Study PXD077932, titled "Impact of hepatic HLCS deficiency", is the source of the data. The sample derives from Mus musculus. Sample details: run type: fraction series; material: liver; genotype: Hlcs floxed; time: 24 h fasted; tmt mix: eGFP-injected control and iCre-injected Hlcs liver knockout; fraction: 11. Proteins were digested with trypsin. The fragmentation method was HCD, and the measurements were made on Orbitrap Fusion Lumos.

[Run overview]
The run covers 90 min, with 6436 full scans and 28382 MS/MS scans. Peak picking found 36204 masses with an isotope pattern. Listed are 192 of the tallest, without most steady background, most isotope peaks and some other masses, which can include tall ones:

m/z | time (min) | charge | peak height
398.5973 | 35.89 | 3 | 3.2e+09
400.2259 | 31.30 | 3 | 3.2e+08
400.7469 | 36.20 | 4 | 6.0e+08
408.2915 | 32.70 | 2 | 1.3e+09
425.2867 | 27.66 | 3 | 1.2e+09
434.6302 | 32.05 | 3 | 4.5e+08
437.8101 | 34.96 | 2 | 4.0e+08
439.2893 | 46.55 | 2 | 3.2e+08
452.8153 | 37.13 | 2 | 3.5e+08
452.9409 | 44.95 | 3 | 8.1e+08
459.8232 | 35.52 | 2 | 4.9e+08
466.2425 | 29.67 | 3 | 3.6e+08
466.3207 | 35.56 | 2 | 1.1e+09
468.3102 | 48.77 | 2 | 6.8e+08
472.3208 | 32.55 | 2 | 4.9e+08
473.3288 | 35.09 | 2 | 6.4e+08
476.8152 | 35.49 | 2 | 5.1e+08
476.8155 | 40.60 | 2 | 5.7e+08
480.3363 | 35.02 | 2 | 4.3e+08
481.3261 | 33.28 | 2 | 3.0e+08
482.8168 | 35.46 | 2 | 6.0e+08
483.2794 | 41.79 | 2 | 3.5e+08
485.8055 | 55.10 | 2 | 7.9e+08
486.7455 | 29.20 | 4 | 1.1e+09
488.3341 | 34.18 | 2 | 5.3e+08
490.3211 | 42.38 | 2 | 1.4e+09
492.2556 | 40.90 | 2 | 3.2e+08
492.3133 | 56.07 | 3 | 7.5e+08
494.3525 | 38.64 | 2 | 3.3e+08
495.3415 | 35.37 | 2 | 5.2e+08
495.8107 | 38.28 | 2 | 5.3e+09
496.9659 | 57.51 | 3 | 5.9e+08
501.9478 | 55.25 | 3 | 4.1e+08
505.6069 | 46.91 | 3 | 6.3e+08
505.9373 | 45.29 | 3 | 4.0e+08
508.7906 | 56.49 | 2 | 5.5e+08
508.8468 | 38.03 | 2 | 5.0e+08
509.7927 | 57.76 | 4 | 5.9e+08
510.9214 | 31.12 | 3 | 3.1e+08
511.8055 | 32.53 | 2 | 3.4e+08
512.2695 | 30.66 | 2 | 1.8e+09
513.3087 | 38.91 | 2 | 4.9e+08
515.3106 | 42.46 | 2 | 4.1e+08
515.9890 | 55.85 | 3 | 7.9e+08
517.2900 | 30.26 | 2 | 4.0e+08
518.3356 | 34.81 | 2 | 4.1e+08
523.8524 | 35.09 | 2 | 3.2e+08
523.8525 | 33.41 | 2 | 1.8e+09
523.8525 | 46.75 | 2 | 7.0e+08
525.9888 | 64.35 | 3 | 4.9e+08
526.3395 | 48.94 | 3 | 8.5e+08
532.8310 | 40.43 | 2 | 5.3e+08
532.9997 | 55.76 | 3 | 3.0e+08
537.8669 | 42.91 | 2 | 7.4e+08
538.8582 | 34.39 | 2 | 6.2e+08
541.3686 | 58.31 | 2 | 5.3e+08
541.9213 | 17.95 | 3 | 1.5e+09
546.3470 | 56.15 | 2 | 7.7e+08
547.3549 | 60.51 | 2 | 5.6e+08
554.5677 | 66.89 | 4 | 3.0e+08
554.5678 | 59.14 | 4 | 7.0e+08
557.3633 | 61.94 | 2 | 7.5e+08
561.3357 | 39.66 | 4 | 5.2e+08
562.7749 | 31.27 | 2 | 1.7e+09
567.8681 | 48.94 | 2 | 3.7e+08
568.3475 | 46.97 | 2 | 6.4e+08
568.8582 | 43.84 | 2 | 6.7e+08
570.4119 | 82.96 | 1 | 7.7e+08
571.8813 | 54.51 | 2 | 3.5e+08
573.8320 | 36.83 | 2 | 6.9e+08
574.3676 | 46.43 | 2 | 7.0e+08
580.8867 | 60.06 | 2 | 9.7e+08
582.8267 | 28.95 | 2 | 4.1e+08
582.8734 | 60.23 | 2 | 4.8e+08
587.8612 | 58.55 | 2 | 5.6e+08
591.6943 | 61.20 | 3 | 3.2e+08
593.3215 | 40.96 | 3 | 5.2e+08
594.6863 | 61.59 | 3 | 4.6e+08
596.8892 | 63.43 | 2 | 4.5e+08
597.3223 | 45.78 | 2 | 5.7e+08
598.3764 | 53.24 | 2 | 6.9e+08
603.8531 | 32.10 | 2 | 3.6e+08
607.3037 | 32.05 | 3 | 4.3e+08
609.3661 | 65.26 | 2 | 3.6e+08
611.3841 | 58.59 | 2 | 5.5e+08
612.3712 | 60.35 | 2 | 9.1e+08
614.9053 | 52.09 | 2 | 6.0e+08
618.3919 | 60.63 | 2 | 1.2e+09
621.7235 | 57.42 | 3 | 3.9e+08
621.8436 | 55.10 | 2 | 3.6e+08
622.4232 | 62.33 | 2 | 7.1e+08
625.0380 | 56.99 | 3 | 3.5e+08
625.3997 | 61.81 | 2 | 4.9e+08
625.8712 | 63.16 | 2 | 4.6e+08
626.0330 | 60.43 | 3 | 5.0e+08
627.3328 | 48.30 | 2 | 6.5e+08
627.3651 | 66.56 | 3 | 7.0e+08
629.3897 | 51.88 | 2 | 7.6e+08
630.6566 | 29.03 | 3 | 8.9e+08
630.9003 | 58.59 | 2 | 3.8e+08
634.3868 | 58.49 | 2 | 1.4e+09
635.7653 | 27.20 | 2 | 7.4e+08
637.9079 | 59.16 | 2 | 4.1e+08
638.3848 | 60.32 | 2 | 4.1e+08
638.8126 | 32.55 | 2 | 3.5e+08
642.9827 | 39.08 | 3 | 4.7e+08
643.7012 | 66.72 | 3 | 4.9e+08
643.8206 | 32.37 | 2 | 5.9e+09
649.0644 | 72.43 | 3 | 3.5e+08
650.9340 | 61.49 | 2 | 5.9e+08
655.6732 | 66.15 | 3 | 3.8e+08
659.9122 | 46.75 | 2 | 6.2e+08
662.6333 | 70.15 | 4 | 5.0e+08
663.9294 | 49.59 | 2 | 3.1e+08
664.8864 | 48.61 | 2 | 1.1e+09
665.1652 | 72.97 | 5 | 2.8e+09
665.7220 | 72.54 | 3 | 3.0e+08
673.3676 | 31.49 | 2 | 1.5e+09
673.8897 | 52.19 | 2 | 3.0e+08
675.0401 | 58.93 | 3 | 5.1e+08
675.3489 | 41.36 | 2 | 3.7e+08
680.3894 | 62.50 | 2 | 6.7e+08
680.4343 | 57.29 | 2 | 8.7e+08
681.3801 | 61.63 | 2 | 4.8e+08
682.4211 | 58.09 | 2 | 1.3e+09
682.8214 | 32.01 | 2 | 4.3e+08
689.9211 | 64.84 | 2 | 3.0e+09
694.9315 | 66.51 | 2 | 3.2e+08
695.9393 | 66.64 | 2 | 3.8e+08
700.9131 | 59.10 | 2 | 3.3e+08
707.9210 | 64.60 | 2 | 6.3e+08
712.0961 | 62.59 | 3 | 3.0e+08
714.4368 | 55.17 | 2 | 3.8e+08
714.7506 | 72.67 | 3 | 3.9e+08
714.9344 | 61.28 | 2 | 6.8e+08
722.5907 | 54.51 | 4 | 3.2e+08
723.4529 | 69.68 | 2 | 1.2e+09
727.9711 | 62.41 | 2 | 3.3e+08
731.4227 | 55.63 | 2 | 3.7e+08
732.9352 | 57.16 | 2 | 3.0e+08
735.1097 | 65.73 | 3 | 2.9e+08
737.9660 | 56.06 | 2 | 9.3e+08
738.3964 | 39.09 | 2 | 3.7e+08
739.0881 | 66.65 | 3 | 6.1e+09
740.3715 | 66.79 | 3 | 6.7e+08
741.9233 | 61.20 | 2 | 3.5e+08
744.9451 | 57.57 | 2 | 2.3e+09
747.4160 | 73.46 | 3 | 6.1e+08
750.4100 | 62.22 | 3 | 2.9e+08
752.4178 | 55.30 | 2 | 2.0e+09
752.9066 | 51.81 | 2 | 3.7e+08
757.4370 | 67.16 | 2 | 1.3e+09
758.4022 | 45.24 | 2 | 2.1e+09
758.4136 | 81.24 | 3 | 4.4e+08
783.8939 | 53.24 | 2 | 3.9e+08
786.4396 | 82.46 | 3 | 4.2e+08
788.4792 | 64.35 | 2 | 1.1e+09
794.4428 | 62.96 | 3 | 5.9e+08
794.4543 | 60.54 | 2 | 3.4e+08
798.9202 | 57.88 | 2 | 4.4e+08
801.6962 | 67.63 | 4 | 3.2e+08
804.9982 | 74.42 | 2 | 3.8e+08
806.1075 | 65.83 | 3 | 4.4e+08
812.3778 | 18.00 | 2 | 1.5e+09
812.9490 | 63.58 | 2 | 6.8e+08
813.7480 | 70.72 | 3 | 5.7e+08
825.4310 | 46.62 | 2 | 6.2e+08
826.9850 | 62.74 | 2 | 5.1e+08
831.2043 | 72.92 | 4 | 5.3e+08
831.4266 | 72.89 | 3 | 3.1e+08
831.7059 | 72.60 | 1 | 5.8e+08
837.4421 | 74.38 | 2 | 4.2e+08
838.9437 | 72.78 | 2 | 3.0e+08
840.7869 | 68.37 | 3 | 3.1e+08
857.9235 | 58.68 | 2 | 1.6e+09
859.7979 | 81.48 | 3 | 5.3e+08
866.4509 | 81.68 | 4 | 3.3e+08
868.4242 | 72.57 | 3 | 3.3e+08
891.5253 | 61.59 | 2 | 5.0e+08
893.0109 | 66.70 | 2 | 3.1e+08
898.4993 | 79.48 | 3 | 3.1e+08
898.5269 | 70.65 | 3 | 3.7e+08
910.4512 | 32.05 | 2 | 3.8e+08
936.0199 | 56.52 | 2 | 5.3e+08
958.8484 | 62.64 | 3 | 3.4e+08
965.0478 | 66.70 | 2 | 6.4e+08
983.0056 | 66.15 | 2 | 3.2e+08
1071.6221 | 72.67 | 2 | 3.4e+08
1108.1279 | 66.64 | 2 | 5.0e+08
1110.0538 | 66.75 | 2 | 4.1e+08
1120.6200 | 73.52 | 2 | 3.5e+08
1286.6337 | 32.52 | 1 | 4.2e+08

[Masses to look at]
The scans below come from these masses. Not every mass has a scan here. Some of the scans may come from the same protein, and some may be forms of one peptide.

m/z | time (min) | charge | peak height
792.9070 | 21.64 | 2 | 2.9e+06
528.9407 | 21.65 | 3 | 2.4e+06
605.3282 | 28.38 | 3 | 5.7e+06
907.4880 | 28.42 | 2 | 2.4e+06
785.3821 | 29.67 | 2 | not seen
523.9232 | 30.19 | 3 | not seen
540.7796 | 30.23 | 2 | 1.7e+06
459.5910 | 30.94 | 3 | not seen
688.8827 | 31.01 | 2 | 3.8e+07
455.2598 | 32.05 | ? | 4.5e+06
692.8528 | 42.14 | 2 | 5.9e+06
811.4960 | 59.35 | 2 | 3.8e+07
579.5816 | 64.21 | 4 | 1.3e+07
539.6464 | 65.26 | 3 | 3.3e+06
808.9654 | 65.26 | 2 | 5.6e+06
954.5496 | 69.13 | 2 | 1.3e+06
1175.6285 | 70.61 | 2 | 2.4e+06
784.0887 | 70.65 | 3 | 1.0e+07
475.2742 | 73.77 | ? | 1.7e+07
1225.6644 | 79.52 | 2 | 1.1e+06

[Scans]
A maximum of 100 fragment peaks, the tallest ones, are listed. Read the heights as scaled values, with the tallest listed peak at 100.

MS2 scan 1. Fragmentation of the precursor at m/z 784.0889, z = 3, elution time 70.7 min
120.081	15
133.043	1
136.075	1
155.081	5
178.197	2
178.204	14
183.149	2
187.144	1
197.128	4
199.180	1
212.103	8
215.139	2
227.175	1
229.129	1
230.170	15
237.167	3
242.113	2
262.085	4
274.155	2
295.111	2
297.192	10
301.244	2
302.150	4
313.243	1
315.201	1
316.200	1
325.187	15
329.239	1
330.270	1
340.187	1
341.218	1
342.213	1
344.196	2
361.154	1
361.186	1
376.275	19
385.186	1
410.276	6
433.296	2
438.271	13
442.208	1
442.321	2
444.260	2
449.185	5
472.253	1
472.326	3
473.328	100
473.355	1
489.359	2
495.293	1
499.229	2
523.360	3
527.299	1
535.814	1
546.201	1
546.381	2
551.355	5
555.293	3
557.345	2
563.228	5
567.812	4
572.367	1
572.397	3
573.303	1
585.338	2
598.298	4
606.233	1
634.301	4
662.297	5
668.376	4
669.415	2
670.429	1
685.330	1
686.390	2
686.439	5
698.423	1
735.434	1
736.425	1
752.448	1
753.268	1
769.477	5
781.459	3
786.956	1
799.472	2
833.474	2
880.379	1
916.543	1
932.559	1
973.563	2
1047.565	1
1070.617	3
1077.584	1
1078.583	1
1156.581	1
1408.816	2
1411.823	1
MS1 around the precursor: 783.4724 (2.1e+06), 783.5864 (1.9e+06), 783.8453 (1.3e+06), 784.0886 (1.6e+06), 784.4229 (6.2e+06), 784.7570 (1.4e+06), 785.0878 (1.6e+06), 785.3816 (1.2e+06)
Candidate: LTFPGGLLIGC(cam)SPGFM(ox)NVPK(tmt)
Confidence in the match: very high
Other possibilities: none found
Protein: Electron transfer flavoprotein-ubiquinone oxidoreductase, mitochondrial (Etfdh, Q921G7)
Assigned peaks: 473.328 -> y2 | 376.275 -> y1 | 230.170 -> whole tag | 120.081 -> immonium F | 325.187 -> int. PGGL | 438.271 -> int. PGGLL | 212.103 -> int. PGG | 563.228 -> int. PGFM(ox)N | 686.439 -> y4 | 551.355 -> int. PGGLLI | 662.297 -> int. PGFM(ox)NV | 155.081 -> int. PG | 769.477 -> y5-CH4SO | 449.185 -> int. PGFM(ox) | 302.150 -> int. FPG | 262.085 -> int. M(ox)N | 567.812 -> y8(2+) | 668.376 -> b7-H2O | 197.128 -> b2-H2O | 572.397 -> y3 | 237.167 -> y2(2+) | 1070.617 -> y8-CH4SO | 781.459 -> b8-H2O | 555.293 -> b6-H2O | 833.474 -> y5 | 344.196 -> b3-H2O | 215.139 -> b2 | 973.563 -> y7-CH4SO | 669.415 -> y4-NH3 | 799.472 -> b8 | 242.113 -> int. SPG | 295.111 -> int. FM(ox) | 686.390 -> b7 | 361.154 -> int. M(ox)NV | 916.543 -> y6-CH4SO | 535.814 -> y8-CH4SO(2+) | 227.175 -> int. LL | 187.144 -> a2 | 199.180 -> int. LL-CO | 573.303 -> b6 | 133.043 -> immonium C(cam) | 341.218 -> int. GGLL

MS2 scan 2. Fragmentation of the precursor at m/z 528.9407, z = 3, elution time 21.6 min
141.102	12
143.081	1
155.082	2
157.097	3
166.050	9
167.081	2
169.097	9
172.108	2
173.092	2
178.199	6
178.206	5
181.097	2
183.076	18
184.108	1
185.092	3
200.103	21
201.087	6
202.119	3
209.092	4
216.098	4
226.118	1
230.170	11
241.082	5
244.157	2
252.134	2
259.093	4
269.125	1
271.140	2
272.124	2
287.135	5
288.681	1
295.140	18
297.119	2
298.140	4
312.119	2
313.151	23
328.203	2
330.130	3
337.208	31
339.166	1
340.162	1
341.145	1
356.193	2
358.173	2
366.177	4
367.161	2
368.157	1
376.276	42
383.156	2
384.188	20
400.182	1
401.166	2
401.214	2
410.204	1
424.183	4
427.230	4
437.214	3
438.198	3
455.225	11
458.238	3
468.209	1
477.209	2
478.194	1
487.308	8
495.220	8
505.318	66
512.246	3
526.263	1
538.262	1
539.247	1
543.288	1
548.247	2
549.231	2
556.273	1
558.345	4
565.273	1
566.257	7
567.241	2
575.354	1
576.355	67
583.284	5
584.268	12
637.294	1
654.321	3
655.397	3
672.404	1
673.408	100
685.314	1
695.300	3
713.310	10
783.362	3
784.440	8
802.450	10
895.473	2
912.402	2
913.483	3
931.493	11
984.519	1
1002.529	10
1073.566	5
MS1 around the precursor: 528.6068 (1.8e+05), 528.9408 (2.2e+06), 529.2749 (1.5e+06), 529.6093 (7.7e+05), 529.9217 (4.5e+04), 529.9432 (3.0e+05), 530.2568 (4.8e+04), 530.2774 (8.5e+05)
Candidate: AQPSQAAEEPAEK(tmt)
Confidence in the match: very high
Other possibilities: none found
Protein: Proteasome subunit alpha type-1 (Psma1, Q9R1P4)
Assigned peaks: 673.408 -> y4 | 576.355 -> y3 | 505.318 -> y2 | 376.276 -> y1 | 337.208 -> y4(2+) | 313.151 -> int. QPS | 200.103 -> b2 | 384.188 -> b4 | 295.140 -> int. QPS-H2O | 183.076 -> b2-NH3 | 141.102 -> int. PA-CO | 584.268 -> int. PSQAAE | 230.170 -> whole tag | 455.225 -> int. PSQAA | 931.493 -> y6 | 1002.529 -> y7 | 802.450 -> y5 | 169.097 -> int. PA | 487.308 -> y2-H2O | 784.440 -> y5-H2O | 495.220 -> b5-NH3 | 566.257 -> b6-NH3 | 201.087 -> int. AE | 1073.566 -> y8 | 583.284 -> b6 | 241.082 -> int. EE-H2O | 287.135 -> int. SQA | 259.093 -> int. EE | 216.098 -> int. SQ | 558.345 -> y3-H2O | 298.140 -> int. EPA | 366.177 -> b4-H2O | 185.092 -> int. PS | 330.130 -> int. AEE | 512.246 -> b5 | 654.321 -> b7 | 157.097 -> int. PS-CO | 655.397 -> y4-H2O | 913.483 -> y6-H2O | 783.362 -> b8 | 367.161 -> b4-NH3 | 173.092 -> int. AE-CO | 356.193 -> a4 | 172.108 -> a2 | 328.203 -> y4-H2O(2+) | 401.166 -> int. AAEE | 244.157 -> y2-H2O(2+) | 272.124 -> int. AAE | 271.140 -> int. QAA | 167.081 -> int. PS-H2O | 312.119 -> int. AEE-H2O | 912.402 -> b9 | 358.173 -> int. SQAA | 143.081 -> int. AA | 226.118 -> int. QP | 288.681 -> y3(2+) | 400.182 -> int. QAAE | 984.519 -> y7-H2O | 565.273 -> b6-H2O | 637.294 -> b7-NH3 | 269.125 -> int. SQA-H2O

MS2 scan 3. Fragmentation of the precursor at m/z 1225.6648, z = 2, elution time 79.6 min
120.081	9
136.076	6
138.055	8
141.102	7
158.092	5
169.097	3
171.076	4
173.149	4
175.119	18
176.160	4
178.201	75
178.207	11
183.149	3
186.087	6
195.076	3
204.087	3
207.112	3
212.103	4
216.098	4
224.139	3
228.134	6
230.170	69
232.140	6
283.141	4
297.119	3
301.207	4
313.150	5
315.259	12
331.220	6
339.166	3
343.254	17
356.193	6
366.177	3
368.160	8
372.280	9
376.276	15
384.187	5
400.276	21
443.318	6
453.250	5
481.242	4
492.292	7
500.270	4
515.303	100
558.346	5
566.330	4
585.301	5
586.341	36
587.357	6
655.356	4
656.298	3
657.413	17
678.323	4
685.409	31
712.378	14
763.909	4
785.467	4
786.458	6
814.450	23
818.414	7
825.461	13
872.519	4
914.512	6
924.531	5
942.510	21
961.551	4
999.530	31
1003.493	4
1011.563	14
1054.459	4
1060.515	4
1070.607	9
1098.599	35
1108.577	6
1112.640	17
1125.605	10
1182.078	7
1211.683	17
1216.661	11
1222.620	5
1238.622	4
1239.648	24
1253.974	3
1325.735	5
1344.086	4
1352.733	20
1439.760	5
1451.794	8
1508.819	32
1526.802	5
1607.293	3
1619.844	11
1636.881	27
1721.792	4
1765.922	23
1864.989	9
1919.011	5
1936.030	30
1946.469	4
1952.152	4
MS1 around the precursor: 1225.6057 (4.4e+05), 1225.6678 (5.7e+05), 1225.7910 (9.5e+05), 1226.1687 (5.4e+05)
Candidate: (tmt)-LGDAVEQGVINNSVLGYFIGR
Confidence in the match: very high
Other possibilities: none found
Protein: Glycine--tRNA ligase (Gars1, Q9CZD3)
Assigned peaks: 515.303 -> b3 | 230.170 -> whole tag | 586.341 -> b4 | 1098.599 -> b9 | 1508.819 -> y14 | 999.530 -> b8 | 685.409 -> b5 | 1936.030 -> y18 | 1636.881 -> y15 | 1239.648 -> y11 | 1765.922 -> y16 | 814.450 -> b6 | 400.276 -> b2 | 942.510 -> b7 | 1352.733 -> y12 | 175.119 -> y1 | 343.254 -> b1 | 1211.683 -> b10 | 657.413 -> a5 | 712.378 -> y6 | 1011.563 -> y9 | 825.461 -> y7 | 315.259 -> a1 | 1619.844 -> y15-NH3 | 1216.661 -> precursor-H2O(2+) | 1125.605 -> y10 | 1864.989 -> y17 | 1070.607 -> a9 | 120.081 -> immonium F | 372.280 -> a2 | 1451.794 -> y13 | 368.160 -> int. GYF | 492.292 -> y4 | 186.087 -> int. QG | 228.134 -> int. IN | 136.076 -> immonium Y | 1108.577 -> y10-NH3 | 914.512 -> a7 | 232.140 -> y2 | 786.458 -> a6 | 1222.620 -> y11-NH3 | 1526.802 -> b13 | 1325.735 -> b11 | 924.531 -> y8 | 158.092 -> y1-NH3 | 1439.760 -> b12 | 1919.011 -> y18-NH3 | 558.346 -> a4 | 481.242 -> int. LGYF | 655.356 -> y5

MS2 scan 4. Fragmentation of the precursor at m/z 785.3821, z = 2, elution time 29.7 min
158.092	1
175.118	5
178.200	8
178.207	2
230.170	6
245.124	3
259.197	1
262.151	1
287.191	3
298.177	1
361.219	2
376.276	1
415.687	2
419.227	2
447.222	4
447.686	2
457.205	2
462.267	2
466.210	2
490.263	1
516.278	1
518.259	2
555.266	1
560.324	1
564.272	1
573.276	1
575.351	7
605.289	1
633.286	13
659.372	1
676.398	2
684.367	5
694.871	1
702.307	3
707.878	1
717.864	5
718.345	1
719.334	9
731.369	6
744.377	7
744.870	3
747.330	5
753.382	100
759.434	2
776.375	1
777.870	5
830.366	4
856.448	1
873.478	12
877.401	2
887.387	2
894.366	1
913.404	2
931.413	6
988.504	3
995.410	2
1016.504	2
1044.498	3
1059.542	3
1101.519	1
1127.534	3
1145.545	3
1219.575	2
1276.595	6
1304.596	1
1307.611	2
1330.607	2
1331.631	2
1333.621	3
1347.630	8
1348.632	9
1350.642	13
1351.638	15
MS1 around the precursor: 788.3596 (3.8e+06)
Candidate: (tmt)-GC(cam)ADNM(ox)TLTVSR
Confidence in the match: very high
Other possibilities: none found
Protein: PDZ and LIM domain protein 1 (Pdlim1, O70400)
Assigned peaks: 753.382 -> precursor-CH4SO(2+) | 633.286 -> b4 | 873.478 -> y8-CH4SO | 719.334 -> a5 | 575.351 -> y5 | 230.170 -> whole tag | 931.413 -> b7-CH4SO | 175.118 -> y1 | 747.330 -> b5 | 447.222 -> b2 | 830.366 -> b6-CH4SO | 1044.498 -> b8-CH4SO | 1145.545 -> b9-CH4SO | 245.124 -> y2-NH3 | 988.504 -> y9-CH4SO | 1059.542 -> y10-CH4SO | 287.191 -> b1 | 676.398 -> y6 | 1219.575 -> y11-CH4SO | 518.259 -> b3 | 759.434 -> y7-CH4SO | 462.267 -> y4 | 361.219 -> y3 | 419.227 -> a2 | 995.410 -> b7 | 262.151 -> y2 | 158.092 -> y1-NH3 | 490.263 -> a3 | 776.375 -> precursor-H2O(2+) | 659.372 -> y6-NH3 | 259.197 -> a1 | 605.289 -> a4 | 894.366 -> b6

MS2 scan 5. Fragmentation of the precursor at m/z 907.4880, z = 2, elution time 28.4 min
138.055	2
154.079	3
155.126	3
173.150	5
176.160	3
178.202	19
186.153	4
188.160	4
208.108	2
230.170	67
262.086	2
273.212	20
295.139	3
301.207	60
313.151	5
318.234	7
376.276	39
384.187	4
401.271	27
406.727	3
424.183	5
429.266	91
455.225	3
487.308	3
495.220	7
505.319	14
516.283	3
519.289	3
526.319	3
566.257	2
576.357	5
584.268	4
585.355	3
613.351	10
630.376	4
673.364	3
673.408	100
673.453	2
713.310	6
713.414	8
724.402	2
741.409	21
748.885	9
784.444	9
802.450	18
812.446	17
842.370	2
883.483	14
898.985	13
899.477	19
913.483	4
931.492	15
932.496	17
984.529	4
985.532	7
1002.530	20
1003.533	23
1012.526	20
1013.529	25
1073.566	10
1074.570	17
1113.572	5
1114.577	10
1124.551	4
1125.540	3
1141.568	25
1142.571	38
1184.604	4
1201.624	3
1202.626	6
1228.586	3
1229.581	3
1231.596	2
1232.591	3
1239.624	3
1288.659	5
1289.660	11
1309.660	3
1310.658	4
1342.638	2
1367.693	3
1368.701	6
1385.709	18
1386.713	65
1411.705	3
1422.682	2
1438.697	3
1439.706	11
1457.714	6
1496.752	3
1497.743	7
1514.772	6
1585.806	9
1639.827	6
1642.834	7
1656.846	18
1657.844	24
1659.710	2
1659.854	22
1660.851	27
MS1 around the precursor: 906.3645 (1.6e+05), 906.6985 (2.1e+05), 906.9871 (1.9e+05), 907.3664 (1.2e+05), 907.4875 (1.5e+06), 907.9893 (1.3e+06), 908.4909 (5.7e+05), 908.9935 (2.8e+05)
Against scan 2, this peptide measures about 229.16 Da heavier. The peaks in common include that scan's y1, y2, y3, y4, y5, y6, y7 and y8. Shifted by that mass: that scan's b2 to 429.266, b4 to 613.351, b5 to 741.409, b6 to 812.446, b7 to 883.483.
Candidate: (tmt)-AQPSQAAEEPAEK(tmt)
Confidence in the match: very high
Other possibilities: none found
Protein: Proteasome subunit alpha type-1 (Psma1, Q9R1P4)
Assigned peaks: 673.408 -> y4 | 429.266 -> b2 | 230.170 -> whole tag | 301.207 -> b1 | 376.276 -> y1 | 401.271 -> a2 | 1013.529 -> b8+i | 1141.568 -> b9 | 1003.533 -> y7+i | 741.409 -> b5 | 273.212 -> a1 | 1012.526 -> b8 | 1002.530 -> y7 | 802.450 -> y5 | 1385.709 -> y11 | 812.446 -> b6 | 932.496 -> y6+i | 931.492 -> y6 | 883.483 -> b7 | 505.319 -> y2 | 1073.566 -> y8 | 613.351 -> b4 | 784.444 -> y5-H2O | 713.414 -> a5 | 1113.572 -> a9 | 1288.659 -> y10 | 313.151 -> int. QPS | 576.357 -> y3 | 984.529 -> a8 | 1310.658 -> b11+i | 584.268 -> int. PSQAAE | 384.187 -> int. PSQA | 1124.551 -> b9-NH3 | 913.483 -> y6-H2O | 1184.604 -> y9-NH3 | 1367.693 -> y11-H2O | 1309.660 -> b11 | 487.308 -> y2-H2O | 526.319 -> b3 | 455.225 -> int. PSQAA | 1438.697 -> b12 | 295.139 -> int. QPS-H2O | 1496.752 -> y12-NH3 | 1201.624 -> y9 | 585.355 -> a4

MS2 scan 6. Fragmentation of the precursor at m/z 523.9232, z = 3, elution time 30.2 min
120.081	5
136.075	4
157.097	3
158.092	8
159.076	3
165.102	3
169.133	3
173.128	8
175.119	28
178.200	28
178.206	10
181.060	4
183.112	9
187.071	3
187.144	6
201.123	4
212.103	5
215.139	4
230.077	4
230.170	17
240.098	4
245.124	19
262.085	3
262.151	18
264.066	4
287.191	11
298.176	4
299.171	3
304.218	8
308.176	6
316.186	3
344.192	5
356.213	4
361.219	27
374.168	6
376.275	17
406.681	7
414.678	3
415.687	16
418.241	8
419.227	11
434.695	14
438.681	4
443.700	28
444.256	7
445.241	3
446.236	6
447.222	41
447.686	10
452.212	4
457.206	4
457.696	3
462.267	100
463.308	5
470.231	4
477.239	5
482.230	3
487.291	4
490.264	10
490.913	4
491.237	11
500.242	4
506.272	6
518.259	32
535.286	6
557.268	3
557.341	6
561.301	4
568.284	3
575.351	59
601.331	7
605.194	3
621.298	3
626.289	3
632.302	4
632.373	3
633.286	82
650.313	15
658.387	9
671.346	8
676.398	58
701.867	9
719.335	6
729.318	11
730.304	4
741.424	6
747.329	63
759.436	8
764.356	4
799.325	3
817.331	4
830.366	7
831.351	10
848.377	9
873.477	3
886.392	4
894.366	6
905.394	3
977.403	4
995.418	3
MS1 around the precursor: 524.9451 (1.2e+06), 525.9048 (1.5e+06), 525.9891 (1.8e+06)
The same neutral mass as scan 4, in a different charge state. Shared peaks include that scan's b6, b7, y1, y2, y3, y4, y5 and y6.
Candidate: (tmt)-GC(cam)ADNM(ox)TLTVSR
Confidence in the match: very high
Other possibilities: none found
Protein: PDZ and LIM domain protein 1 (Pdlim1, O70400)
Assigned peaks: 462.267 -> y4 | 633.286 -> b4 | 747.329 -> b5 | 575.351 -> y5 | 676.398 -> y6 | 447.222 -> b2 | 518.259 -> b3 | 175.119 -> y1 | 361.219 -> y3 | 245.124 -> y2-NH3 | 262.151 -> y2 | 230.170 -> whole tag | 287.191 -> b1 | 729.318 -> b5-H2O | 419.227 -> a2 | 490.264 -> a3 | 658.387 -> y6-H2O | 183.112 -> int. TV-H2O | 173.128 -> int. TV-CO | 158.092 -> y1-NH3 | 759.436 -> y7-CH4SO | 444.256 -> y4-H2O | 830.366 -> b6-CH4SO | 557.341 -> y5-H2O | 719.335 -> a5 | 894.366 -> b6 | 187.144 -> int. TL-CO | 344.192 -> y3-NH3 | 215.139 -> int. TL | 730.304 -> b5-NH3 | 201.123 -> int. TV | 298.176 -> int. TLT-H2O | 977.403 -> b7-H2O | 230.077 -> int. DN | 445.241 -> y4-NH3 | 187.071 -> int. AD | 873.477 -> y8-CH4SO | 995.418 -> b7 | 262.085 -> int. NM(ox) | 316.186 -> int. TLT | 159.076 -> int. AD-CO

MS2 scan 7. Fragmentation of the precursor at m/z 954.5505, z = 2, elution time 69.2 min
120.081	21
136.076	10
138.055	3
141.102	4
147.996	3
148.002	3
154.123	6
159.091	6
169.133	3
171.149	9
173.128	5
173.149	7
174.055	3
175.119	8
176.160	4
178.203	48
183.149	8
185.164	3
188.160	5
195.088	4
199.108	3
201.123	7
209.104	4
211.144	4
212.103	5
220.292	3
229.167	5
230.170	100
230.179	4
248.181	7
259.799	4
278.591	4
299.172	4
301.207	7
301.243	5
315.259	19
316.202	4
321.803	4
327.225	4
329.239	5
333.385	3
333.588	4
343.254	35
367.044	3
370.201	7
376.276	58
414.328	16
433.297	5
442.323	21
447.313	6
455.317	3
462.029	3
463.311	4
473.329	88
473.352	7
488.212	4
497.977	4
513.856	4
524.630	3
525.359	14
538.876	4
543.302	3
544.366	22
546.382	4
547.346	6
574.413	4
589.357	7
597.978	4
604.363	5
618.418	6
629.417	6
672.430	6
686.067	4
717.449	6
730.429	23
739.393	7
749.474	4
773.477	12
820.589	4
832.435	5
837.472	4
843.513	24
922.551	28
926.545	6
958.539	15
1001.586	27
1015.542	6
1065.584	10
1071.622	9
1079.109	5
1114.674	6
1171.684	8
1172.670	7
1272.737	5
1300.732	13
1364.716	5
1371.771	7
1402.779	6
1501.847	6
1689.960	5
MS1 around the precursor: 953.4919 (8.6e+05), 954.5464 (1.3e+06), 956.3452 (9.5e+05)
Candidate: (tmt)-IVM(ox)FTIDIGEAPK(tmt)
Confidence in the match: very high
Other possibilities: none found
Protein: Transmembrane emp24 domain-containing protein 2 (Tmed2, Q9R0Q3)
Assigned peaks: 230.170 -> whole tag | 473.329 -> y2 | 376.276 -> y1 | 343.254 -> b1 | 922.551 -> precursor-CH4SO(2+) | 1001.586 -> b7-CH4SO | 843.513 -> y6 | 730.429 -> y5 | 544.366 -> y3 | 120.081 -> immonium F | 442.323 -> b2 | 315.259 -> a1 | 414.328 -> a2 | 958.539 -> y7 | 525.359 -> b3-CH4SO | 1300.732 -> b10-CH4SO | 773.477 -> b5-CH4SO | 1065.584 -> b7 | 1071.622 -> y8 | 1171.684 -> b9-CH4SO | 1172.670 -> y9 | 589.357 -> b3 | 1371.771 -> b11-CH4SO | 672.430 -> b4-CH4SO | 1402.779 -> y11-CH4SO | 1501.847 -> y12-CH4SO | 1114.674 -> b8-CH4SO | 837.472 -> b5 | 455.317 -> y2-H2O

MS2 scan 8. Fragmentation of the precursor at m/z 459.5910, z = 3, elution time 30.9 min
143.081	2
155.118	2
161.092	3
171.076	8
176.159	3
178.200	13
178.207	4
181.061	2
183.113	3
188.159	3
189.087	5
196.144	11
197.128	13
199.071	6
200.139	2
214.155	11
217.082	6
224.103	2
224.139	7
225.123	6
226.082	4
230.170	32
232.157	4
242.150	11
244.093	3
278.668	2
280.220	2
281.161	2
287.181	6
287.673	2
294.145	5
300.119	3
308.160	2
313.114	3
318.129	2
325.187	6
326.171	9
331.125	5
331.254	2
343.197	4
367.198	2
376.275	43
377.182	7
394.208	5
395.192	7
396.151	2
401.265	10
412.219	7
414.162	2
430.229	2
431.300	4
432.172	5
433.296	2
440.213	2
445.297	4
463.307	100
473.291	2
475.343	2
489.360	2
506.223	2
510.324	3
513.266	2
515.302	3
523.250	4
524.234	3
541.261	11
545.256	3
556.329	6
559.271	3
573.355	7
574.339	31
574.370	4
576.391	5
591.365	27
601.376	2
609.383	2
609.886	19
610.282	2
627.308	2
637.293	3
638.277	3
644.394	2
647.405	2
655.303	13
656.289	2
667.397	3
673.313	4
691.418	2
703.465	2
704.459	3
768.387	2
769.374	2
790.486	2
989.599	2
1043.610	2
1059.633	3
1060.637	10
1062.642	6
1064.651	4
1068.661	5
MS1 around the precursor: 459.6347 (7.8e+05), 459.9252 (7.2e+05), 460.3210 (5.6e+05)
Candidate: QLTSENLQSK(tmt)
Confidence in the match: very high
Other possibilities: none found
Protein: Electron transfer flavoprotein-ubiquinone oxidoreductase, mitochondrial (Etfdh, Q921G7)
Assigned peaks: 463.307 -> y2 | 376.275 -> y1 | 230.170 -> whole tag | 574.339 -> y3-NH3 | 591.365 -> y3 | 655.303 -> b6-H2O | 242.150 -> b2 | 214.155 -> a2 | 541.261 -> b5-H2O | 326.171 -> b3-NH3 | 171.076 -> int. TS-H2O | 224.139 -> b2-H2O | 412.219 -> b4-H2O | 573.355 -> y3-H2O | 325.187 -> b3-H2O | 287.181 -> y3-H2O(2+) | 199.071 -> int. SE-H2O | 225.123 -> b2-NH3 | 217.082 -> int. SE | 432.172 -> int. TSEN | 331.125 -> int. SEN | 189.087 -> int. TS | 343.197 -> b3 | 445.297 -> y2-H2O | 232.157 -> y2(2+) | 226.082 -> int. EN-H2O | 673.313 -> b6 | 244.093 -> int. EN | 161.092 -> int. TS-CO | 300.119 -> int. TSE-H2O | 559.271 -> b5 | 313.114 -> int. SEN-H2O | 656.289 -> b6-NH3 | 768.387 -> b7-H2O | 430.229 -> b4 | 287.673 -> y3-NH3(2+) | 318.129 -> int. TSE | 769.374 -> b7-NH3

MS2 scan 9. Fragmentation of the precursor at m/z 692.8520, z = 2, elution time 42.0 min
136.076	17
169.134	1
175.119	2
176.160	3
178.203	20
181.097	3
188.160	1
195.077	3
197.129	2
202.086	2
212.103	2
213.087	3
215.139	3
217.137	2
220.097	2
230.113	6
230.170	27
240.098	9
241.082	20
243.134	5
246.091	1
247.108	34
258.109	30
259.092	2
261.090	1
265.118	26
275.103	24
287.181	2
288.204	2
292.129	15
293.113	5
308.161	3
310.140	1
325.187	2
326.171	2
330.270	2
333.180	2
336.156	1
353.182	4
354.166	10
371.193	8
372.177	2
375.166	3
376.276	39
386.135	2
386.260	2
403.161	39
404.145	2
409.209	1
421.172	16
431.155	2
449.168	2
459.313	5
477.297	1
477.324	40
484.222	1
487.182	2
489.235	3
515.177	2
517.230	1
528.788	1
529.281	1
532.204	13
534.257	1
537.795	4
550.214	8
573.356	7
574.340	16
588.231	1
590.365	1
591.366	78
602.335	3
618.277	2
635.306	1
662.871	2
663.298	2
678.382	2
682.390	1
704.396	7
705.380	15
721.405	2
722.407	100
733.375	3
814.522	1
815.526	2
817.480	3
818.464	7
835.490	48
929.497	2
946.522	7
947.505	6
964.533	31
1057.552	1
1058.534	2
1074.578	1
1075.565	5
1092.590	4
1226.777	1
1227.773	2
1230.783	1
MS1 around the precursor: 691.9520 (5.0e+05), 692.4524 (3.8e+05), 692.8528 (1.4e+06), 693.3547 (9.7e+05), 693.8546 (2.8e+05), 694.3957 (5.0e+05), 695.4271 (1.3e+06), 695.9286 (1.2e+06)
Candidate: EYQELMNTK(tmt)
Confidence in the match: very high
Other possibilities: none found
Protein: Keratin, type II cytoskeletal 5 (Krt5, Q922U2) (or a close relative), a common contaminant
Assigned peaks: 722.407 -> y4 | 591.366 -> y3 | 835.490 -> y5 | 477.324 -> y2 | 376.276 -> y1 | 403.161 -> b3-H2O | 964.533 -> y6 | 258.109 -> int. QE | 230.170 -> whole tag | 265.118 -> a2 | 275.103 -> b2-H2O | 136.076 -> immonium Y | 574.340 -> y3-NH3 | 421.172 -> b3 | 705.380 -> y4-NH3 | 292.129 -> int. YQ | 532.204 -> b4-H2O | 240.098 -> int. QE-H2O | 371.193 -> int. QEL | 550.214 -> b4 | 818.464 -> y5-NH3 | 573.356 -> y3-H2O | 946.522 -> y6-H2O | 704.396 -> y4-H2O | 230.113 -> int. QE-CO | 947.505 -> y6-NH3 | 243.134 -> int. EL | 459.313 -> y2-H2O | 293.113 -> b2 | 1075.565 -> y7-NH3 | 1092.590 -> y7 | 353.182 -> int. QEL-H2O | 537.795 -> y7-H2O(2+) | 215.139 -> int. EL-CO | 817.480 -> y5-H2O | 404.145 -> b3-NH3 | 663.298 -> b5 | 246.091 -> int. MN | 534.257 -> int. YQEL | 635.306 -> a5 | 1074.578 -> y7-H2O

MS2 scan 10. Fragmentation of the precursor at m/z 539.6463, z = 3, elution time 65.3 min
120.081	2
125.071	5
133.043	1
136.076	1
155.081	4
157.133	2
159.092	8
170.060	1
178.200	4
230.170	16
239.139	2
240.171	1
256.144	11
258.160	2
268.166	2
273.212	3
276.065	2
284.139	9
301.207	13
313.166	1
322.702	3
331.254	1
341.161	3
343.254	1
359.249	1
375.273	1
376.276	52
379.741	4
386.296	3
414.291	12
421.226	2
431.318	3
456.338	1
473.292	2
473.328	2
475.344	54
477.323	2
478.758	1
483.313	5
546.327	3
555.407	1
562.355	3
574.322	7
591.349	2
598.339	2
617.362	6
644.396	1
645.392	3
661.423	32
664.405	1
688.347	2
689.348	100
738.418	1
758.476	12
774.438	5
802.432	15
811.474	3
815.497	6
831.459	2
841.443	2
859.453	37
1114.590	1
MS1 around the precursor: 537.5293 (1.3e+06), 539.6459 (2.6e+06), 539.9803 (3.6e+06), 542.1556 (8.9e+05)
Candidate: (tmt)-ALC(cam)DLGPWVK(tmt)
Confidence in the match: very high
Other possibilities: none found
Protein: Vitamin K epoxide reductase complex subunit 1-like protein 1 (Vkorc1l1, Q6TEK5)
Assigned peaks: 689.348 -> b4 | 475.344 -> y2 | 376.276 -> y1 | 859.453 -> b6 | 661.423 -> y3 | 230.170 -> whole tag | 802.432 -> b5 | 301.207 -> b1 | 414.291 -> b2 | 758.476 -> y4 | 256.144 -> int. PW-CO | 284.139 -> int. PW | 159.092 -> immonium W | 574.322 -> b3 | 815.497 -> y5 | 774.438 -> a5 | 379.741 -> y4(2+) | 155.081 -> int. GP | 341.161 -> int. GPW | 322.702 -> y3-NH3(2+) | 273.212 -> a1 | 546.327 -> a3 | 386.296 -> a2 | 841.443 -> b6-H2O | 268.166 -> int. LGP | 831.459 -> a6 | 276.065 -> int. C(cam)D | 644.396 -> y3-NH3 | 359.249 -> y1-NH3 | 133.043 -> immonium C(cam)

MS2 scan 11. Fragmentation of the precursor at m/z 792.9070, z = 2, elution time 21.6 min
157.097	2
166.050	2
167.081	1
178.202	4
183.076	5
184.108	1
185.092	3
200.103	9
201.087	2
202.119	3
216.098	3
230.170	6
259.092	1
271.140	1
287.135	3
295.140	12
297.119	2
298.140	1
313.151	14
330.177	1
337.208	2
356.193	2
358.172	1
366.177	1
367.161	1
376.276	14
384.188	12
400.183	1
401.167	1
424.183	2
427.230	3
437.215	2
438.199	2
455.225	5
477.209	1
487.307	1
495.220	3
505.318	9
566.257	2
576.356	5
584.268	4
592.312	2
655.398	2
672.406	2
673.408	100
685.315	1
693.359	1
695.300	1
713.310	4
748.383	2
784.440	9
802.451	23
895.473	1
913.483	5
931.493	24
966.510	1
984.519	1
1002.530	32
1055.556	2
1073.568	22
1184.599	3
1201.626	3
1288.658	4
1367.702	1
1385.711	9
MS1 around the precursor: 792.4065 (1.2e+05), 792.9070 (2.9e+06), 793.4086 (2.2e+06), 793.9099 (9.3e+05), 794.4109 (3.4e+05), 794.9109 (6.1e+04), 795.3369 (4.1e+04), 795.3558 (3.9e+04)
Same neutral mass as scan 2, at another charge and at about the same time. Recurring here: scan 2's y1, y2, y3, y4, y5, y6, y7 and y8.
Candidate: AQPSQAAEEPAEK(tmt)
Confidence in the match: very high
Other possibilities: none found
Protein: Proteasome subunit alpha type-1 (Psma1, Q9R1P4)
Assigned peaks: 673.408 -> y4 | 1002.530 -> y7 | 931.493 -> y6 | 802.451 -> y5 | 1073.568 -> y8 | 313.151 -> int. QPS | 376.276 -> y1 | 384.188 -> b4 | 295.140 -> int. QPS-H2O | 784.440 -> y5-H2O | 1385.711 -> y11 | 505.318 -> y2 | 200.103 -> b2 | 230.170 -> whole tag | 913.483 -> y6-H2O | 455.225 -> int. PSQAA | 576.356 -> y3 | 183.076 -> b2-NH3 | 1288.658 -> y10 | 584.268 -> int. PSQAAE | 185.092 -> int. PS | 495.220 -> b5-NH3 | 1184.599 -> y9-NH3 | 287.135 -> int. SQA | 1201.626 -> y9 | 216.098 -> int. SQ | 566.257 -> b6-NH3 | 1055.556 -> y8-H2O | 157.097 -> int. PS-CO | 356.193 -> a4 | 748.383 -> y12-H2O(2+) | 201.087 -> int. AE | 592.312 -> y9-H2O(2+) | 655.398 -> y4-H2O | 367.161 -> b4-NH3 | 366.177 -> b4-H2O | 271.140 -> int. QAA | 259.092 -> int. EE | 984.519 -> y7-H2O | 1367.702 -> y11-H2O | 487.307 -> y2-H2O | 693.359 -> y11(2+) | 298.140 -> int. EPA | 358.172 -> int. SQAA | 167.081 -> int. PS-H2O | 400.183 -> int. QAAE | 401.167 -> int. AAEE

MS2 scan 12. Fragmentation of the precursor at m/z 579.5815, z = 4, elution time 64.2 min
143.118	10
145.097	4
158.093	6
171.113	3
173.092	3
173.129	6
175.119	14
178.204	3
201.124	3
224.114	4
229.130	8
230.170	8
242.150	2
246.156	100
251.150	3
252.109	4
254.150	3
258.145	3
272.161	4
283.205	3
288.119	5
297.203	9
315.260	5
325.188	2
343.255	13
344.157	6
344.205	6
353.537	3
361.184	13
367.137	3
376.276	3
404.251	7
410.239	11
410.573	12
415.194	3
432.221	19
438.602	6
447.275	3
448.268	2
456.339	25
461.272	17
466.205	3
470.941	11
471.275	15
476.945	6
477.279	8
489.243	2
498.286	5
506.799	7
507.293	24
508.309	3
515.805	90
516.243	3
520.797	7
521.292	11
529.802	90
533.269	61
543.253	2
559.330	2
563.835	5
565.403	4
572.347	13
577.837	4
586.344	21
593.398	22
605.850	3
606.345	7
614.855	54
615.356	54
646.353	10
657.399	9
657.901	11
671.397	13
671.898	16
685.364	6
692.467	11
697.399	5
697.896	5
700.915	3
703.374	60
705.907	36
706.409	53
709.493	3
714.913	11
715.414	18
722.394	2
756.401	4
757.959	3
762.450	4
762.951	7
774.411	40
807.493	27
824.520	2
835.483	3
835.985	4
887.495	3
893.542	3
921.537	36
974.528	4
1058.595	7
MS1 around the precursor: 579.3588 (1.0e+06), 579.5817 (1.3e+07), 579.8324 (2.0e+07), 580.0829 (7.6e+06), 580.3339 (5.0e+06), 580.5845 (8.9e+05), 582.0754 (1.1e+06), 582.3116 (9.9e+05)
Candidate: (tmt)-ILHVDNHIGISIAGLTADAR
Confidence in the match: very high
Other possibilities: none found
Protein: Proteasome subunit alpha type-1 (Psma1, Q9R1P4)
Assigned peaks: 246.156 -> y2 | 529.802 -> b7(2+) | 533.269 -> y5 | 703.374 -> y7 | 614.855 -> b9(2+) | 615.356 -> b9(2+)+i | 706.409 -> b11-H2O(2+)+i | 774.411 -> y8 | 921.537 -> b6 | 705.907 -> b11-H2O(2+) | 807.493 -> b5 | 456.339 -> b2 | 593.398 -> b3 | 586.344 -> b8(2+) | 432.221 -> y4 | 715.414 -> b11(2+)+i | 461.272 -> b6(2+) | 671.898 -> b10(2+)+i | 175.119 -> y1 | 343.255 -> b1 | 671.397 -> b10(2+) | 361.184 -> y3 | 410.573 -> b9(3+)+i | 692.467 -> b4 | 714.913 -> b11(2+) | 410.239 -> b9(3+) | 521.292 -> b7-NH3(2+) | 646.353 -> y6 | 143.118 -> int. IG-CO | 297.203 -> b3(2+) | 229.130 -> y2-NH3 | 477.279 -> b11(3+)+i | 230.170 -> whole tag | 520.797 -> b7-H2O(2+) | 404.251 -> b5(2+) | 1058.595 -> b7 | 606.345 -> b9-NH3(2+) | 173.129 -> int. IS-CO | 158.093 -> y1-NH3 | 685.364 -> y7-H2O | 344.157 -> y3-NH3 | 476.945 -> b11(3+) | 288.119 -> int. TAD | 315.260 -> a1 | 697.896 -> y14(2+) | 835.985 -> b14(2+)+i | 756.401 -> y8-H2O | 224.114 -> int. NH-CO | 974.528 -> y10 | 762.450 -> b12-H2O(2+) | 252.109 -> int. NH | 565.403 -> a3 | 145.097 -> int. TA-CO | 272.161 -> int. SIA | 516.243 -> y5-NH3 | 893.542 -> a6 | 254.150 -> int. SIA-H2O | 605.850 -> b9-H2O(2+) | 201.124 -> int. IS | 367.137 -> int. DNH | 466.205 -> int. HVDN | 887.495 -> y9 | 258.145 -> int. GIS | 353.537 -> b7(3+) | 415.194 -> y4-NH3 | 251.150 -> int. LH | 171.113 -> int. IG | 835.483 -> b14(2+) | 173.092 -> int. TA | 242.150 -> int. IAG

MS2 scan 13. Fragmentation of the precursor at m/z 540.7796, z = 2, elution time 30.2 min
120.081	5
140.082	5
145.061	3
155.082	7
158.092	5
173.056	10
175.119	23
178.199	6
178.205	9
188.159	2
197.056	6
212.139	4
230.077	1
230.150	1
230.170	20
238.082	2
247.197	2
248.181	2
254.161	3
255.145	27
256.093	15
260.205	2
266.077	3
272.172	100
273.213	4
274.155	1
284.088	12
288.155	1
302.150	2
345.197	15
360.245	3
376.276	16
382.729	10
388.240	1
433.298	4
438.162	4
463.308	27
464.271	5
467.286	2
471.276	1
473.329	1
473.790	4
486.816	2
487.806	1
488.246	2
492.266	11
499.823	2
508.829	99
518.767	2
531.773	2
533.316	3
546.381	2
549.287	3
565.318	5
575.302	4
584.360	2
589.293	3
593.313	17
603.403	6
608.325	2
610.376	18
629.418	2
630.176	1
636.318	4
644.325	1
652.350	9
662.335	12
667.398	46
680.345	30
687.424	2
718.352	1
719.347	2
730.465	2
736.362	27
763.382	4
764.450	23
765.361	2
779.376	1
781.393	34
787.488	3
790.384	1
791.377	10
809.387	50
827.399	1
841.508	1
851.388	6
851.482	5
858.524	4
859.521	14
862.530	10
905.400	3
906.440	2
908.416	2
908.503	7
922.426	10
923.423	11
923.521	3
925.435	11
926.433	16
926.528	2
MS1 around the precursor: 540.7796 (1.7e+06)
Candidate: (tmt)-DFTSEPR
Confidence in the match: very high
Other possibilities: none found
Protein: Eukaryotic translation initiation factor 2 subunit 3, X-linked (Eif2s3x, Q9Z0N1) (or a close relative)
Assigned peaks: 272.172 -> y2 | 809.387 -> b5 | 781.393 -> a5 | 680.345 -> b4 | 255.145 -> y2-NH3 | 736.362 -> y6 | 175.119 -> y1 | 230.170 -> whole tag | 593.313 -> b3 | 345.197 -> b1 | 662.335 -> b4-H2O | 492.266 -> b2 | 791.377 -> b5-H2O | 652.350 -> a4 | 158.092 -> y1-NH3 | 464.271 -> a2 | 120.081 -> immonium F | 565.318 -> a3 | 575.302 -> b3-H2O | 254.161 -> y2-H2O | 589.293 -> y5 | 488.246 -> y4 | 531.773 -> precursor-H2O(2+) | 906.440 -> b6 | 718.352 -> y6-H2O

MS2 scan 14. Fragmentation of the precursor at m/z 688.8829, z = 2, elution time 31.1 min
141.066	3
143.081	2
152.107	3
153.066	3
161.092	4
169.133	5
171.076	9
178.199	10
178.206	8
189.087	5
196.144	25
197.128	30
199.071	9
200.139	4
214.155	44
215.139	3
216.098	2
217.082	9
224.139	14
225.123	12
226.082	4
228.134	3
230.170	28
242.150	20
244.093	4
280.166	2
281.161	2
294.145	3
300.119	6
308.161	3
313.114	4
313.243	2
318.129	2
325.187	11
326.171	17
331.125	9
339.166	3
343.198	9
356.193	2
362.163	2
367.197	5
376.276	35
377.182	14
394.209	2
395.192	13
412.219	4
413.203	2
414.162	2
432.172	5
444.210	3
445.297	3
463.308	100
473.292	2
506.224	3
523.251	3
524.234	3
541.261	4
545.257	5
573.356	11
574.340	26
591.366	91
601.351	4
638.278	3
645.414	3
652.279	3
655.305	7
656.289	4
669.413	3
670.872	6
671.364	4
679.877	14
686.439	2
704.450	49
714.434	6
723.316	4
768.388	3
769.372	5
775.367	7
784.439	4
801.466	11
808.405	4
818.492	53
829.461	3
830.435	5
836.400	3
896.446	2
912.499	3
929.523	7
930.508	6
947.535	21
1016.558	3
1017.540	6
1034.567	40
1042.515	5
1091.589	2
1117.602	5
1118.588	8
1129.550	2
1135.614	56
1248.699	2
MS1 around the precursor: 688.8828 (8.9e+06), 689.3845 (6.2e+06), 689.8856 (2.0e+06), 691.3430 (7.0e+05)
The same neutral mass as scan 8, in a different charge state and at about the same time. Shared peaks include scan 8's b2, b3, y1, y2 and y3.
Candidate: QLTSENLQSK(tmt)
Confidence in the match: very high
Other possibilities: none found
Protein: Electron transfer flavoprotein-ubiquinone oxidoreductase, mitochondrial (Etfdh, Q921G7)
Assigned peaks: 463.308 -> y2 | 591.366 -> y3 | 1135.614 -> y8 | 818.492 -> y5 | 704.450 -> y4 | 214.155 -> a2 | 1034.567 -> y7 | 376.276 -> y1 | 197.128 -> int. LT-H2O | 230.170 -> whole tag | 574.340 -> y3-NH3 | 947.535 -> y6 | 242.150 -> b2 | 326.171 -> b3-NH3 | 224.139 -> b2-H2O | 679.877 -> precursor-H2O(2+) | 225.123 -> b2-NH3 | 325.187 -> b3-H2O | 801.466 -> y5-NH3 | 573.356 -> y3-H2O | 343.198 -> b3 | 171.076 -> int. TS-H2O | 217.082 -> int. SE | 331.125 -> int. SEN | 199.071 -> int. SE-H2O | 1118.588 -> y8-NH3 | 655.305 -> b6-H2O | 929.523 -> y6-H2O | 300.119 -> int. TSE-H2O | 930.508 -> y6-NH3 | 1017.540 -> y7-NH3 | 769.372 -> b7-NH3 | 1117.602 -> y8-H2O | 432.172 -> int. TSEN | 189.087 -> int. TS | 161.092 -> int. TS-CO | 656.289 -> b6-NH3 | 244.093 -> int. EN | 412.219 -> b4-H2O | 200.139 -> int. NL-CO | 541.261 -> b5-H2O | 313.114 -> int. SEN-H2O | 226.082 -> int. EN-H2O | 768.388 -> b7-H2O | 445.297 -> y2-H2O | 1016.558 -> y7-H2O | 444.210 -> int. SENL | 228.134 -> int. NL | 215.139 -> int. LT | 686.439 -> y4-H2O | 896.446 -> b8-H2O | 413.203 -> b4-NH3 | 1248.699 -> y9 | 318.129 -> int. TSE | 216.098 -> int. QS | 356.193 -> int. NLQ

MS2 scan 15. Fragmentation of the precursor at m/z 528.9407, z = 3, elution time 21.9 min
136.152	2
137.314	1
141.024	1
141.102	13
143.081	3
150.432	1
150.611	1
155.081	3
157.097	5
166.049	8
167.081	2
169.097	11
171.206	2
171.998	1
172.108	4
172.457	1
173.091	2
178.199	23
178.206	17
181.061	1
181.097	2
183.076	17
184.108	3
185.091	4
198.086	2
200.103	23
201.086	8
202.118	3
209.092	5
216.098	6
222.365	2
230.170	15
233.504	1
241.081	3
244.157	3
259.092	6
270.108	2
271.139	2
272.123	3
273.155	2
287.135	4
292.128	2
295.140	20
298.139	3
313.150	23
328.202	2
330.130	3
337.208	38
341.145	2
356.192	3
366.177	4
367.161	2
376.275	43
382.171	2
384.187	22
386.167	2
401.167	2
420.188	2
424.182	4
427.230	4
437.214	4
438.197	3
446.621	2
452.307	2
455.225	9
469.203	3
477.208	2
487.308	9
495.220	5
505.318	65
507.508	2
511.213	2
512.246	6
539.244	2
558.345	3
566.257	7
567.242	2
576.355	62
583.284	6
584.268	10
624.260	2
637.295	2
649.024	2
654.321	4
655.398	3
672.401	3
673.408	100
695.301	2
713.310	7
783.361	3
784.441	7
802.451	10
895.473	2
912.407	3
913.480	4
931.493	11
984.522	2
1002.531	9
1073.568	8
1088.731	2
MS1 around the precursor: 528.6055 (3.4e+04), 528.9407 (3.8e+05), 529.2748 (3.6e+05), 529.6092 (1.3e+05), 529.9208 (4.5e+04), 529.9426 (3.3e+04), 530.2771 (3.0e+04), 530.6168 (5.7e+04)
The same precursor as scan 2 and at about the same time. Recurring here: that scan's y2, y3, y4, y4(2+), y5, y6, y7 and y8.
Candidate: AQPSQAAEEPAEK(tmt)
Confidence in the match: very high
Other possibilities: none found
Protein: Proteasome subunit alpha type-1 (Psma1, Q9R1P4)
Assigned peaks: 673.408 -> y4 | 505.318 -> y2 | 576.355 -> y3 | 376.275 -> y1 | 337.208 -> y4(2+) | 313.150 -> int. QPS | 200.103 -> b2 | 384.187 -> b4 | 295.140 -> int. QPS-H2O | 183.076 -> b2-NH3 | 230.170 -> whole tag | 141.102 -> int. PA-CO | 169.097 -> int. PA | 931.493 -> y6 | 584.268 -> int. PSQAAE | 802.451 -> y5 | 455.225 -> int. PSQAA | 1002.531 -> y7 | 487.308 -> y2-H2O | 1073.568 -> y8 | 201.086 -> int. AE | 784.441 -> y5-H2O | 566.257 -> b6-NH3 | 583.284 -> b6 | 216.098 -> int. SQ | 259.092 -> int. EE | 512.246 -> b5 | 495.220 -> b5-NH3 | 157.097 -> int. PS-CO | 287.135 -> int. SQA | 172.108 -> a2 | 366.177 -> b4-H2O | 185.091 -> int. PS | 913.480 -> y6-H2O | 654.321 -> b7 | 143.081 -> int. AA | 241.081 -> int. EE-H2O | 655.398 -> y4-H2O | 783.361 -> b8 | 298.139 -> int. EPA | 244.157 -> y2-H2O(2+) | 272.123 -> int. AAE | 912.407 -> b9 | 558.345 -> y3-H2O | 330.130 -> int. AEE | 356.192 -> a4 | 328.202 -> y4-H2O(2+) | 173.091 -> int. AE-CO | 984.522 -> y7-H2O | 167.081 -> int. PS-H2O | 637.295 -> b7-NH3 | 271.139 -> int. QAA | 401.167 -> int. AAEE | 367.161 -> b4-NH3 | 198.086 -> int. SQ-H2O

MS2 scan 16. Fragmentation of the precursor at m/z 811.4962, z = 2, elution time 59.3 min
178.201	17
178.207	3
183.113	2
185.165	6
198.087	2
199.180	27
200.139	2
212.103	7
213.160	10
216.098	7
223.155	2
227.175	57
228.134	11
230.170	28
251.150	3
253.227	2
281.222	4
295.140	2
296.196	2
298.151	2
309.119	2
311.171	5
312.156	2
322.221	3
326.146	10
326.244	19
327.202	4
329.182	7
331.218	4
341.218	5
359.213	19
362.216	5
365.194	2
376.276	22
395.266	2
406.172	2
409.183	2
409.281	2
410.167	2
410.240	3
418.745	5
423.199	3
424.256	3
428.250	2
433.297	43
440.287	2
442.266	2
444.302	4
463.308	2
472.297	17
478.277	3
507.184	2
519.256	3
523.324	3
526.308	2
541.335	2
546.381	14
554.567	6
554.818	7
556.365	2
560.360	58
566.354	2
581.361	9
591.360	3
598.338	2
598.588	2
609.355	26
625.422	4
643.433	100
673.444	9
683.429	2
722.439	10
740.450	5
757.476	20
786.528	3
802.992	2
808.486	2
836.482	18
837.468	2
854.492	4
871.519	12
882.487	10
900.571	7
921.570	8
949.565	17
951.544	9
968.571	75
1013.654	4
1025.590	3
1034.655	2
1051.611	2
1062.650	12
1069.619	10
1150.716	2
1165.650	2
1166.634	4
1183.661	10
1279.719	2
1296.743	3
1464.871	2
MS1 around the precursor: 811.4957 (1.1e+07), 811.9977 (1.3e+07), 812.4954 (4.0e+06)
Candidate: ILVLNTPNNPLGK(tmt)
Confidence in the match: very high
Other possibilities: none found
Protein: Kynurenine--oxoglutarate transaminase 1 (Kyat1, Q8BTY1)
Assigned peaks: 643.433 -> y4 | 968.571 -> y7 | 227.175 -> b2 | 433.297 -> y2 | 230.170 -> whole tag | 199.180 -> a2 | 376.276 -> y1 | 757.476 -> y5 | 326.244 -> b3 | 546.381 -> y3 | 871.519 -> y6 | 228.134 -> int. LN | 1183.661 -> y9 | 1069.619 -> y8 | 326.146 -> int. PNN | 213.160 -> int. LV | 951.544 -> y7-NH3 | 212.103 -> int. PN | 216.098 -> int. NT | 329.182 -> int. LNT | 185.165 -> int. LV-CO | 311.171 -> int. LNT-H2O | 740.450 -> y5-NH3 | 1166.634 -> y9-NH3 | 327.202 -> int. VLN | 854.492 -> y6-NH3 | 625.422 -> y4-H2O | 1296.743 -> y10 | 423.199 -> int. PNNP | 1165.650 -> y9-H2O | 428.250 -> int. VLNT | 1279.719 -> y10-NH3 | 198.087 -> int. NT-H2O | 200.139 -> int. LN-CO | 1051.611 -> y8-H2O | 440.287 -> int. LVLN | 526.308 -> y8-H2O(2+)

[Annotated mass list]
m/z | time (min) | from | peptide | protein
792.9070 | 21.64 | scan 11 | AQPSQAAEEPAEK(tmt) | Psma1
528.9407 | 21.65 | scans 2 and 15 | AQPSQAAEEPAEK(tmt) | Psma1
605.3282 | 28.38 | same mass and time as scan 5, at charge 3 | (tmt)-AQPSQAAEEPAEK(tmt) | Psma1
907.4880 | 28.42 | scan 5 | (tmt)-AQPSQAAEEPAEK(tmt) | Psma1
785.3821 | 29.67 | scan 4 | (tmt)-GC(cam)ADNM(ox)TLTVSR | Pdlim1
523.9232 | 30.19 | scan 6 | (tmt)-GC(cam)ADNM(ox)TLTVSR | Pdlim1
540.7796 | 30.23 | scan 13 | (tmt)-DFTSEPR | Eif2s3x (or a close relative)
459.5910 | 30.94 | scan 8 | QLTSENLQSK(tmt) | Etfdh
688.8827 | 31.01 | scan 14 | QLTSENLQSK(tmt) | Etfdh
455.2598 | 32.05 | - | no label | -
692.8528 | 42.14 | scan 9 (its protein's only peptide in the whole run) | EYQELMNTK(tmt) | Krt5 (or a close relative), a contaminant (rests on one peptide)
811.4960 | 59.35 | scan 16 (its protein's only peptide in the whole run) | ILVLNTPNNPLGK(tmt) | Kyat1 (rests on one peptide)
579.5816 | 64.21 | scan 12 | (tmt)-ILHVDNHIGISIAGLTADAR | Psma1
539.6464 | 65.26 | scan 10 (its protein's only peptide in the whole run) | (tmt)-ALC(cam)DLGPWVK(tmt) | Vkorc1l1 (rests on one peptide)
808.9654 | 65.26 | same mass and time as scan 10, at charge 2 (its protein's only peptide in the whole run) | (tmt)-ALC(cam)DLGPWVK(tmt) | Vkorc1l1 (rests on one peptide)
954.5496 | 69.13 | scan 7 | (tmt)-IVM(ox)FTIDIGEAPK(tmt) | Tmed2
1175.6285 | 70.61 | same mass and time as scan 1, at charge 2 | LTFPGGLLIGC(cam)SPGFM(ox)NVPK(tmt) | Etfdh
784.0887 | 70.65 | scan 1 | LTFPGGLLIGC(cam)SPGFM(ox)NVPK(tmt) | Etfdh
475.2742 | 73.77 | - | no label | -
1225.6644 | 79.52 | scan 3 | (tmt)-LGDAVEQGVINNSVLGYFIGR | Gars1

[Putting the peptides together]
- Scans 1, 8 and 14: 2 peptides of Electron transfer flavoprotein-ubiquinone oxidoreductase, mitochondrial (Etfdh, Q921G7). These scans cover residues 376-395 and 416-425 of its 616 residues.
- Scans 2, 5, 11, 12 and 15: 2 peptides of Proteasome subunit alpha type-1 (Psma1, Q9R1P4). These scans cover residues 63-82 and 244-256 of its 263 residues.